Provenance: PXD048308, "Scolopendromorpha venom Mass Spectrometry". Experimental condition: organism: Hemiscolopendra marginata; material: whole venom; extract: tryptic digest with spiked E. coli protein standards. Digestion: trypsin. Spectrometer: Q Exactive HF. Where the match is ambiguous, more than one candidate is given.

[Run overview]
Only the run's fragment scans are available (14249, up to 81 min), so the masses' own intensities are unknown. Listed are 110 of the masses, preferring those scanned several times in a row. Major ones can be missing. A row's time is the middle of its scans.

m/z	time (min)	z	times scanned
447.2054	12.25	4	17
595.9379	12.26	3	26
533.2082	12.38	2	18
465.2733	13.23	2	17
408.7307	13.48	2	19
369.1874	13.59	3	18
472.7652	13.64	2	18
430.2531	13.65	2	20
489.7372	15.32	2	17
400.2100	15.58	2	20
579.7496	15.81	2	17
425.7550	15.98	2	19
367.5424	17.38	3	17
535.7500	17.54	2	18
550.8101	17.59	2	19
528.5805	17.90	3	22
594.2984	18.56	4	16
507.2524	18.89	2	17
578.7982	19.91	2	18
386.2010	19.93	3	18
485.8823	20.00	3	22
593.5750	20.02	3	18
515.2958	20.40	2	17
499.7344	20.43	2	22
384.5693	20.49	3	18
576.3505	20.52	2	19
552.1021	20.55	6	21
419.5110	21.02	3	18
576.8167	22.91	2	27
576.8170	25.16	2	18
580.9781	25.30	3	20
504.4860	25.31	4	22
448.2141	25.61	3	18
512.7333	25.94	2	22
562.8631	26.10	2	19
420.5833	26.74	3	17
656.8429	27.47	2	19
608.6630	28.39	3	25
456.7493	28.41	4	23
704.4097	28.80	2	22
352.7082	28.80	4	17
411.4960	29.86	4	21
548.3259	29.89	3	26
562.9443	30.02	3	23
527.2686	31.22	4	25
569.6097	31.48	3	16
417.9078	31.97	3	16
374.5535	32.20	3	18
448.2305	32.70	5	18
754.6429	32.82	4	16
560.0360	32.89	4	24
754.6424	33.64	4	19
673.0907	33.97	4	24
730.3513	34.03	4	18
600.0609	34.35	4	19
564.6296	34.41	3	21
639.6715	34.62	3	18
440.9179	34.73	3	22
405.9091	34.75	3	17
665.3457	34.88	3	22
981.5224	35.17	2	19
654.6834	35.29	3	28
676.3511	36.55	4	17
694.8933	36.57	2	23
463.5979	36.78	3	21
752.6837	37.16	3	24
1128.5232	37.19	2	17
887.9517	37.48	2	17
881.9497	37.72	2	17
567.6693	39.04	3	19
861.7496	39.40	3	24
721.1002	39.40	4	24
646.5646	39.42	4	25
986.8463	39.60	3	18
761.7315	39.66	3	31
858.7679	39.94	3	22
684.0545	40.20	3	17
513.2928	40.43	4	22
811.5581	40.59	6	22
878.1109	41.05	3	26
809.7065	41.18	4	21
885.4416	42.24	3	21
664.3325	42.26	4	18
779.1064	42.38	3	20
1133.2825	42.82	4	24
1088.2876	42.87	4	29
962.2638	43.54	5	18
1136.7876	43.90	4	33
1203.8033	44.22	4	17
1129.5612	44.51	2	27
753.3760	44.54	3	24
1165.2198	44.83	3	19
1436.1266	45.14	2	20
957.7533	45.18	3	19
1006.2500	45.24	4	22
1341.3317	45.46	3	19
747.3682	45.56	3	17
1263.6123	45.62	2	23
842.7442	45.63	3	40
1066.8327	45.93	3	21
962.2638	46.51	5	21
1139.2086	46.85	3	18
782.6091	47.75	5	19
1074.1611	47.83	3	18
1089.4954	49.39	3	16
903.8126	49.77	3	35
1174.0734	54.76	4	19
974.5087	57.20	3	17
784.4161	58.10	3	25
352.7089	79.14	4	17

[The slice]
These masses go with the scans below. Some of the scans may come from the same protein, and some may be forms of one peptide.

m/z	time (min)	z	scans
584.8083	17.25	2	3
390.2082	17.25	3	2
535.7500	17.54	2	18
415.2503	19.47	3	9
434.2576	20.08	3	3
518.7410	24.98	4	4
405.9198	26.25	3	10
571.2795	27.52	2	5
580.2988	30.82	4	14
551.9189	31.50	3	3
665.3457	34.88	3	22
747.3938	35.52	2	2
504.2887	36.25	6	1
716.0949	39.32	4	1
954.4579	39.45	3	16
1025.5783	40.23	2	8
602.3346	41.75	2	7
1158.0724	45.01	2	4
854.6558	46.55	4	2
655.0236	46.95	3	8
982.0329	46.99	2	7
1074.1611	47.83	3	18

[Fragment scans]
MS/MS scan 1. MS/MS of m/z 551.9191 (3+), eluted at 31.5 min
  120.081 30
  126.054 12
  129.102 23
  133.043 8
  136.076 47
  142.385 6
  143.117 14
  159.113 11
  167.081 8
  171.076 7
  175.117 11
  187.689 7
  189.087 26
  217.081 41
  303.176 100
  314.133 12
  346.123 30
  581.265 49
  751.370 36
Match: SEELPSEMGIYDQR, probability 90%
From: Scol-GGT (A0A646QD69, Hemiscolopendra marginata)
Peak annotations: Imm-Y 136.08; y1 175.12; a2 189.09; b2 217.08; y2 303.18; internal PSE 314.13; b3 346.12; y4 581.27; y6 751.37

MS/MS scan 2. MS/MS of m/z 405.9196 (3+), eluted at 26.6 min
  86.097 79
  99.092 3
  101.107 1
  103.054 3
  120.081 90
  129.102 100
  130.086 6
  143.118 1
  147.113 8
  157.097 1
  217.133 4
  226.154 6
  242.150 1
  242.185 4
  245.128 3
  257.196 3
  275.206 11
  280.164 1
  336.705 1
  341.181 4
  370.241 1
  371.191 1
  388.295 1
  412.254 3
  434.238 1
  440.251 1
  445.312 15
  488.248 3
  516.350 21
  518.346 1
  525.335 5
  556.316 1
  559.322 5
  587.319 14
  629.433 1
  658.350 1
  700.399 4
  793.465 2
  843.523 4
Match: FPKDVLAGLKK, probability 99%
From: Scol-GGT (A0A646QD69, Hemiscolopendra marginata)
Peak annotations: Imm-L/I 86.10; Imm-K 101.11; Imm-F 120.08; y1-H2O 129.10; y1-NH3 130.09; y1 147.11; a2 217.13; internal PK 226.15; internal LAG 242.15; internal LK 242.19; b2 245.13; y2-H2O 257.20; y2 275.21; internal PKD 341.18; y3 388.30; internal PKDV 440.25; y4 445.31; b4 488.25; y5 516.35; a5 559.32; b5 587.32; y6 629.43; b6 700.40; y8 843.52

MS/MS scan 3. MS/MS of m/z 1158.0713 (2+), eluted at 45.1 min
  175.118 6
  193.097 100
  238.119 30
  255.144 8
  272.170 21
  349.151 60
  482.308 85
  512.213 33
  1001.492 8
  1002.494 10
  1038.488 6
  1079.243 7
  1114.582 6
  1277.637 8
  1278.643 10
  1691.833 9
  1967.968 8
Match: (cam)-YQYLGENIYIGSYPDPIPR, probability 40%
From: Cysteine-rich venom protein (A0A646QI21, Hemiscolopendra marginata), if the peptide is right
Peak annotations: y1 175.12; a1 193.10; y2-NH3 255.14; y2 272.17; b2 349.15; y4 482.31; b3 512.21; y9 1001.49; y9 13C 1002.49; b8 1038.49; y10 1114.58; y11 1277.64; y11 13C 1278.64

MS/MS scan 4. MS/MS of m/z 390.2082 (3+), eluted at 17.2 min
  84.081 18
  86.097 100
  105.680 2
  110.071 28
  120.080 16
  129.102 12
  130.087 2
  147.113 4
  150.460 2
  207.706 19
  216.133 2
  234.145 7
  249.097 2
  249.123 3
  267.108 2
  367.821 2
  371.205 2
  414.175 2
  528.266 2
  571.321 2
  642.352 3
Match: IFEHASIHSK, probability 99%
From: Venom protein (A0A646QDF2, Hemiscolopendra marginata)
Peak annotations: Imm-K-NH3 84.08; Imm-L/I 86.10; Imm-H 110.07; Imm-F 120.08; y1-H2O 129.10; y1-NH3 130.09; y1 147.11; y2-H2O 216.13; y2 234.15; internal EH-H2O 249.10; internal EH 267.11; y3 371.21; internal FEH 414.18; y9^2 528.27; y5 571.32; y6 642.35

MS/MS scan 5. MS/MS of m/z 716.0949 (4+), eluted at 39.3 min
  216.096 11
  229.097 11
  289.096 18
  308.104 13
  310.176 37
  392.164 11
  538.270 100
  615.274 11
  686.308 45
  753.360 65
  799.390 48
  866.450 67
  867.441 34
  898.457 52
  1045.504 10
Match: KADDGQALVFC(cam)QYGTGGNILSQPMYK, probability 90%
From: Cysteine-rich venom protein (A0A646QI21, Hemiscolopendra marginata)
Peak annotations: internal SQ 216.10; internal C(cam)Q 289.10; internal FC(cam) 308.10; y2 310.18; internal PMY 392.16; y4 538.27; b6 615.27; b7 686.31; y6 753.36; b8 799.39; y7 866.45; b9 898.46

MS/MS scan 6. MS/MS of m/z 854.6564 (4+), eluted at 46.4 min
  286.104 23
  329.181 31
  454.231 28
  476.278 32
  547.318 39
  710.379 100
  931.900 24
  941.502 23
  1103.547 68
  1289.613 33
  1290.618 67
Match: NTLTSC(cam)PDIQSESITGVEGHWYMVYASTLR, probability 60%
From: Venom protein (A0A646QDF2, Hemiscolopendra marginata), if the peptide is right
Peak annotations: b3 329.18; y4 476.28; y5 547.32; y6 710.38; y9 1103.55; y10 1289.61

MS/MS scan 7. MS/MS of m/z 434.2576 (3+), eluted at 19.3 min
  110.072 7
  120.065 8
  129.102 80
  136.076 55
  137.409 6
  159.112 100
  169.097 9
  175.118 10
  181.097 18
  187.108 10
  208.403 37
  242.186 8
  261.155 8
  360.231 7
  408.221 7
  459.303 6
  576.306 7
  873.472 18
Match: SVLKEGDIVK(cam)R, probability 85%
From: Scol-GGT (A0A646QD69, Hemiscolopendra marginata)
Peak annotations: a2 159.11; b2-H2O 169.10; y1 175.12; b2 187.11; internal LK 242.19; y2 360.23; y3 459.30; y7 873.47

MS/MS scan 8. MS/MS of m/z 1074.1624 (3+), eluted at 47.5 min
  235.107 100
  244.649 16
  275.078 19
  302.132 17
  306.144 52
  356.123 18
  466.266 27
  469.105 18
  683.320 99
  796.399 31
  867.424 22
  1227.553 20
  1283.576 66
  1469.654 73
Match: SFASSGGPMIGHYTQMVWGETEALGC(cam)GYVK, probability 90%
From: Cysteine-rich venom protein (A0A646QI21, Hemiscolopendra marginata)
Peak annotations: b2 235.11; internal GC(cam)G 275.08; internal TEA 302.13; b3 306.14; y4 466.27; y6 683.32; y7 796.40; y8 867.42; y12 1283.58; y13 1469.65

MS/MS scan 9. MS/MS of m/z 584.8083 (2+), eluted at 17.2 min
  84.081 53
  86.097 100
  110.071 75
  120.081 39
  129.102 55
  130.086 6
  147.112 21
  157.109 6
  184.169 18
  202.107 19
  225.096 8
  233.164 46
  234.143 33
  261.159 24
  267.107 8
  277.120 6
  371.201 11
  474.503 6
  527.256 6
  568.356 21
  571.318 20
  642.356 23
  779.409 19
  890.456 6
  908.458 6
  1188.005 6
Same neutral mass as scan 4, at another charge and at about the same time. The peaks in common include that scan's y1, y2, y3, y5 and y6.
Match: IFEHASIHSK, probability 99%
From: Venom protein (A0A646QDF2, Hemiscolopendra marginata)
Peak annotations: Imm-K-NH3 84.08; Imm-L/I 86.10; Imm-H 110.07; Imm-F 120.08; y1-H2O 129.10; y1-NH3 130.09; y1 147.11; internal HS 225.10; a2 233.16; y2 234.14; b2 261.16; internal EH 267.11; internal FE 277.12; y3 371.20; b4 527.26; y5 571.32; y6 642.36; y7 779.41; y8-H2O 890.46; y8 908.46

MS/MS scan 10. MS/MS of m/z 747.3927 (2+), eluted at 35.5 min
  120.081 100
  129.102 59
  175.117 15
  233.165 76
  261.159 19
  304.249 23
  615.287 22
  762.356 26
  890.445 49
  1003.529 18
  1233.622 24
Match: FLETLKFGYGYR, probability 99%
From: Scol-GGT (A0A646QD69, Hemiscolopendra marginata)
Peak annotations: Imm-F 120.08; y1 175.12; a2 233.17; b2 261.16; y5 615.29; y6 762.36; y7 890.45; y8 1003.53; y10 1233.62

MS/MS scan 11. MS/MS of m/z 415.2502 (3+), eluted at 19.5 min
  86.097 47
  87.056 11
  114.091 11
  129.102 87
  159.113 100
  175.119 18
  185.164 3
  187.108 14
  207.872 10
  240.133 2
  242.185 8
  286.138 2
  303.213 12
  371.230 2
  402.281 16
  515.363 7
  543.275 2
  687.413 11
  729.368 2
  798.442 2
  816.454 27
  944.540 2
Compared with scan 7, this peptide measures about 57.02 Da lighter. Recurring here: that scan's b2 and y1. Shifted by that mass: scan 7's y2 to 303.21, y3 to 402.28, y7 to 816.45.
Match: SVLKEGDIVKR, probability 99%
From: Scol-GGT (A0A646QD69, Hemiscolopendra marginata)
Peak annotations: Imm-L/I 86.10; a2 159.11; y1 175.12; b2 187.11; internal LK 242.19; internal GDI 286.14; y2 303.21; internal LKE 371.23; y3 402.28; y4 515.36; y6 687.41; b7 729.37; y7-H2O 798.44; y7 816.45; y8 944.54

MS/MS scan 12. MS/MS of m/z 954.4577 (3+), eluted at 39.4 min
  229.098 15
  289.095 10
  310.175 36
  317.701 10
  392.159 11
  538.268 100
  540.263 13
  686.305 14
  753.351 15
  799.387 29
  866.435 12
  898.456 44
Same neutral mass as scan 5, at another charge and at about the same time. Recurring here: that scan's b7, b8, b9, y2, y4, y6 and y7.
Match: KADDGQALVFC(cam)QYGTGGNILSQPMYK, probability 90%
From: Cysteine-rich venom protein (A0A646QI21, Hemiscolopendra marginata)
Peak annotations: internal PM 229.10; internal C(cam)Q 289.10; y2 310.18; internal PMY 392.16; y4 538.27; b7 686.31; y6 753.35; b8 799.39; y7 866.44; b9 898.46

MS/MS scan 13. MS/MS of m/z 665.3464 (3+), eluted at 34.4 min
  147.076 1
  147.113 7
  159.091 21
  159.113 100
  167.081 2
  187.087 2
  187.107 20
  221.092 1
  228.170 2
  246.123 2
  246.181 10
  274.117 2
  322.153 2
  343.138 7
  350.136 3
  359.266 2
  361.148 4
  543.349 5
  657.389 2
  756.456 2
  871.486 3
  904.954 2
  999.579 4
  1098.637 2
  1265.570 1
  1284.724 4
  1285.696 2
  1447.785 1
Match: SVSSWYGEVKDVNPSIVK, probability 99%
From: Cysteine-rich venom protein (A0A646QI21, Hemiscolopendra marginata)
Peak annotations: y1 147.11; Imm-W 159.09; a2 159.11; b2 187.11; internal YG 221.09; y2-H2O 228.17; internal SW-CO 246.12; y2 246.18; internal SW 274.12; internal SSW-H2O 343.14; internal YGE 350.14; y3 359.27; internal SSW 361.15; y5 543.35; y6 657.39; y7 756.46; y8 871.49; y9 999.58; y10 1098.64; y12 1284.72; y13 1447.79

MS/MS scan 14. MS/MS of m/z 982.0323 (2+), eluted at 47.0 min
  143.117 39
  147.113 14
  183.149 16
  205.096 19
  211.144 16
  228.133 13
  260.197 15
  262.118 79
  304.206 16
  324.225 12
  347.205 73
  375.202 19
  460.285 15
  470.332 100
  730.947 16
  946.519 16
Match: FGGILTAEDLANYQPILK, probability 90%
From: Scol-GGT (A0A646QD69, Hemiscolopendra marginata)
Peak annotations: y1 147.11; internal PI-CO 183.15; b2 205.10; internal PI 211.14; internal GGI 228.13; y2 260.20; b3 262.12; internal PIL 324.23; a4 347.21; b4 375.20; y4 470.33

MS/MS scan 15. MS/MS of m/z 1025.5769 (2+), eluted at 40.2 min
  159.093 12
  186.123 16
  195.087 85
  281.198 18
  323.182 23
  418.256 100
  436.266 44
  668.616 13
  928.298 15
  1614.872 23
Match: HGKLPWKDLFSPAIELAK, probability 60%
From: Scol-GGT (A0A646QD69, Hemiscolopendra marginata), if the peptide is right
Peak annotations: Imm-W 159.09; internal GK 186.12; b2 195.09; b3 323.18; b4-H2O 418.26; b4 436.27; y14 1614.87

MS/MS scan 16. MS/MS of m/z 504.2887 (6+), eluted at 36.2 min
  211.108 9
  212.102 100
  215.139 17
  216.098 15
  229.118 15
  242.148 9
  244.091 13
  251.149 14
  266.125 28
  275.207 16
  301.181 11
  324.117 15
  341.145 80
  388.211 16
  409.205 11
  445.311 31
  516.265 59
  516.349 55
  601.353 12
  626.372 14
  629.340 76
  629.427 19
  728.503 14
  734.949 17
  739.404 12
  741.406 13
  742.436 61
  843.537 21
Against scan 2, the neutral mass is about 1804.95 Da heavier. Recurring here: scan 2's y2, y4, y5, y6 and y8.
Match: LHHQLIPNEIEVEPRFPKDVLAGLKK, probability 90%
From: Scol-GGT (A0A646QD69, Hemiscolopendra marginata)
Peak annotations: internal EV-H2O 211.11; internal PN 212.10; internal NE-CO 216.10; internal EV 229.12; internal QL 242.15; internal NE 244.09; b2 251.15; internal HQ 266.13; y2 275.21; internal PNE 341.15; b3 388.21; y4 445.31; b4 516.27; y5 516.35; a5 601.35; internal PRFPK 626.37; b5 629.34; y6 629.43; y7 728.50; y13^2 734.95; internal PRFPKD 741.41; b6 742.44; y8 843.54

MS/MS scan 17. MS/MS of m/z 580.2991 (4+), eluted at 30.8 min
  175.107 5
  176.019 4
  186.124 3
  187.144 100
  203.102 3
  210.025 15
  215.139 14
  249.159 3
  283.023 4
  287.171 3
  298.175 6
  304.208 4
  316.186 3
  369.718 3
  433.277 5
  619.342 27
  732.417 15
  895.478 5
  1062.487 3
Match: TLTTISEKSADEFYLGETGKK, probability 90%
From: Scol-GGT (A0A646QD69, Hemiscolopendra marginata)
Peak annotations: internal TT-CO 175.11; internal GK 186.12; a2 187.14; internal TT 203.10; b2 215.14; internal KSA 287.17; b3-H2O 298.18; b3 316.19; y4 433.28; y6 619.34; y7 732.42; y8 895.48

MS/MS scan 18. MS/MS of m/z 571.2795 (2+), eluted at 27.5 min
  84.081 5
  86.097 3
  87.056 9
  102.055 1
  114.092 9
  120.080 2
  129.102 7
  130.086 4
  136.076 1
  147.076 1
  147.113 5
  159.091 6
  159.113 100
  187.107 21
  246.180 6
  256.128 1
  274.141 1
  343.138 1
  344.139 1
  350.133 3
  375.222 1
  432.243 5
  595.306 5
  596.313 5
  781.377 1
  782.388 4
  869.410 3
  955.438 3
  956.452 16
Relative to scan 13, this peptide measures about 852.47 Da lighter. Recurring here: that scan's b2, y1 and y2. Shifted by that mass: scan 13's y12 to 432.24 (y4 here), y13 to 595.31 (y5 here).
Match: SVSSWYGEVK, probability 99%
From: Cysteine-rich venom protein (A0A646QI21, Hemiscolopendra marginata)
Peak annotations: Imm-K-NH3 84.08; Imm-E 102.06; y1-H2O 129.10; y1-NH3 130.09; Imm-Y 136.08; y1 147.11; Imm-W 159.09; a2 159.11; b2 187.11; y2 246.18; b3-H2O 256.13; b3 274.14; internal YGE 350.13; y3 375.22; y4 432.24; y5 595.31; y6 781.38; y8 955.44

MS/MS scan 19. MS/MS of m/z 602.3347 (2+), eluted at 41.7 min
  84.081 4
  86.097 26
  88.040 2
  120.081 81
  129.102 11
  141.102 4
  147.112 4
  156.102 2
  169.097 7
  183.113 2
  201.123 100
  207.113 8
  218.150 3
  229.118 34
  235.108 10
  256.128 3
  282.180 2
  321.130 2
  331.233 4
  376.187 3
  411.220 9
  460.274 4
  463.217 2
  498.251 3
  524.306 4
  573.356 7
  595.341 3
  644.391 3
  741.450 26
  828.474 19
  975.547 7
Match: DLFSPAIELAK, probability 99%
From: Scol-GGT (A0A646QD69, Hemiscolopendra marginata)
Peak annotations: Imm-K-NH3 84.08; Imm-L/I 86.10; a1 88.04; Imm-F 120.08; y1-H2O 129.10; internal PA-CO 141.10; y1 147.11; internal PA 169.10; a2 201.12; internal FS-CO 207.11; y2 218.15; b2 229.12; internal FS 235.11; internal SPA 256.13; internal PAI 282.18; y3 331.23; b3 376.19; internal PAIE 411.22; y4 460.27; b4 463.22; internal PAIEL 524.31; y5 573.36; internal PAIELA 595.34; y6 644.39; y7 741.45; y8 828.47; y9 975.55

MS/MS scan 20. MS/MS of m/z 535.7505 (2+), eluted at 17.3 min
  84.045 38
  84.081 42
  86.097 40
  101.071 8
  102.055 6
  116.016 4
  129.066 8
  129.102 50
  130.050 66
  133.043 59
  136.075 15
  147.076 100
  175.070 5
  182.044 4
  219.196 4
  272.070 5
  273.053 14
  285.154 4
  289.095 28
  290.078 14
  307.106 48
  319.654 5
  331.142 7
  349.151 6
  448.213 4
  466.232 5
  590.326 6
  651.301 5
Match: SSKYQGLC(cam)Q, probability 99%
From: Cysteine-rich venom protein (A0A646QI21, Hemiscolopendra marginata)
Peak annotations: Imm-Q-NH3 84.05; Imm-K-NH3 84.08; Imm-L/I 86.10; Imm-Q 101.07; y1-H2O 129.07; y1-NH3 130.05; Imm-C(cam) 133.04; Imm-Y 136.08; y1 147.08; b2 175.07; b3-H2O 285.15; y2-H2O 289.10; y2-NH3 290.08; y2 307.11; internal GLC(cam) 331.14; internal YQG 349.15; b4-H2O 448.21; b4 466.23; b6 651.30

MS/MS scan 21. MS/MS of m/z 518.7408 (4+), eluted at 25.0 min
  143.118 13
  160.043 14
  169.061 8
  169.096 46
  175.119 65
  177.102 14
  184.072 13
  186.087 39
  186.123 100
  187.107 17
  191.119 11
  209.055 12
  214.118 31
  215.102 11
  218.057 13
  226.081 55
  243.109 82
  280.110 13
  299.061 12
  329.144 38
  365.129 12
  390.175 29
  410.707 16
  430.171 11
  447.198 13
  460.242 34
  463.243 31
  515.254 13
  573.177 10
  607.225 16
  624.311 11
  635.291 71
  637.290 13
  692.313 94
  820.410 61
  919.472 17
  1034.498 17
Match: none found

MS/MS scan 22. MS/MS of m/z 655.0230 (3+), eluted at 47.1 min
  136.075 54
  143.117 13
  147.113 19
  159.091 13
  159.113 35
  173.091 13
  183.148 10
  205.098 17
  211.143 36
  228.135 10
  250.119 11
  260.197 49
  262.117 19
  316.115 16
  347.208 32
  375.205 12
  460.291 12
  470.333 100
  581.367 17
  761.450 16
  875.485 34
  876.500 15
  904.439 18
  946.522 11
The same neutral mass as scan 14, at another charge and at about the same time. Shared peaks include scan 14's b2, b3, b4, y1, y2 and y4.
Match: FGGILTAEDLANYQPILK, probability 99%
From: Scol-GGT (A0A646QD69, Hemiscolopendra marginata)
Peak annotations: Imm-Y 136.08; y1 147.11; internal TA 173.09; internal PI-CO 183.15; b2 205.10; internal PI 211.14; internal GGI 228.14; y2 260.20; b3 262.12; internal AED 316.12; a4 347.21; b4 375.21; y4 470.33; y5-NH3 581.37; y6 761.45; y7 875.49; b9 904.44; y8 946.52

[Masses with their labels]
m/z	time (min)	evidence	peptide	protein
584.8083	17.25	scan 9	IFEHASIHSK	Venom protein (A0A646QDF2)
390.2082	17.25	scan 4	IFEHASIHSK	Venom protein (A0A646QDF2)
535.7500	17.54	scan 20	SSKYQGLC(cam)Q	Cysteine-rich venom protein (A0A646QI21)
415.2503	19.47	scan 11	SVLKEGDIVKR	Scol-GGT (A0A646QD69)
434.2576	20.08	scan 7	SVLKEGDIVK(cam)R	Scol-GGT (A0A646QD69)
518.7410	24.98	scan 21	not assigned	-
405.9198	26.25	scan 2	FPKDVLAGLKK	Scol-GGT (A0A646QD69)
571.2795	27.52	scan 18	SVSSWYGEVK	Cysteine-rich venom protein (A0A646QI21)
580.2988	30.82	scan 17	TLTTISEKSADEFYLGETGKK	Scol-GGT (A0A646QD69)
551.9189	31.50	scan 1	SEELPSEMGIYDQR	Scol-GGT (A0A646QD69)
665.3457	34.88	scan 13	SVSSWYGEVKDVNPSIVK	Cysteine-rich venom protein (A0A646QI21)
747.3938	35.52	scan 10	FLETLKFGYGYR	Scol-GGT (A0A646QD69)
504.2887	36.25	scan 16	LHHQLIPNEIEVEPRFPKDVLAGLKK	Scol-GGT (A0A646QD69)
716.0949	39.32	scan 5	KADDGQALVFC(cam)QYGTGGNILSQPMYK	Cysteine-rich venom protein (A0A646QI21)
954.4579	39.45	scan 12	KADDGQALVFC(cam)QYGTGGNILSQPMYK	Cysteine-rich venom protein (A0A646QI21)
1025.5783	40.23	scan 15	HGKLPWKDLFSPAIELAK (uncertain)	Scol-GGT (A0A646QD69), if the peptide is right
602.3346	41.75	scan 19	DLFSPAIELAK	Scol-GGT (A0A646QD69)
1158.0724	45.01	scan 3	(cam)-YQYLGENIYIGSYPDPIPR (only a guess)	Cysteine-rich venom protein (A0A646QI21), if the peptide is right
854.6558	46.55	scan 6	NTLTSC(cam)PDIQSESITGVEGHWYMVYASTLR (uncertain)	Venom protein (A0A646QDF2), if the peptide is right
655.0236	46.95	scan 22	FGGILTAEDLANYQPILK	Scol-GGT (A0A646QD69)
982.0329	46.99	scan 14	FGGILTAEDLANYQPILK	Scol-GGT (A0A646QD69)
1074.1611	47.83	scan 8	SFASSGGPMIGHYTQMVWGETEALGC(cam)GYVK	Cysteine-rich venom protein (A0A646QI21)

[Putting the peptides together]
- Scans 1, 2, 7, 10, 11, 14, 16, 17, 19 and 22: 8 peptides of Scol-GGT (A0A646QD69, Hemiscolopendra marginata). These scans cover residues 27-40, 155-165, 202-212, 218-238, 246-263, 318-329 and 505-530 of its 572 residues. Scan 15 may belong here too.
- Scans 5, 8, 12, 13, 18 and 20: 5 peptides of Cysteine-rich venom protein (A0A646QI21, Hemiscolopendra marginata). These scans cover residues 118-191 and 204-212 of its 212 residues. Scan 3 may belong here too.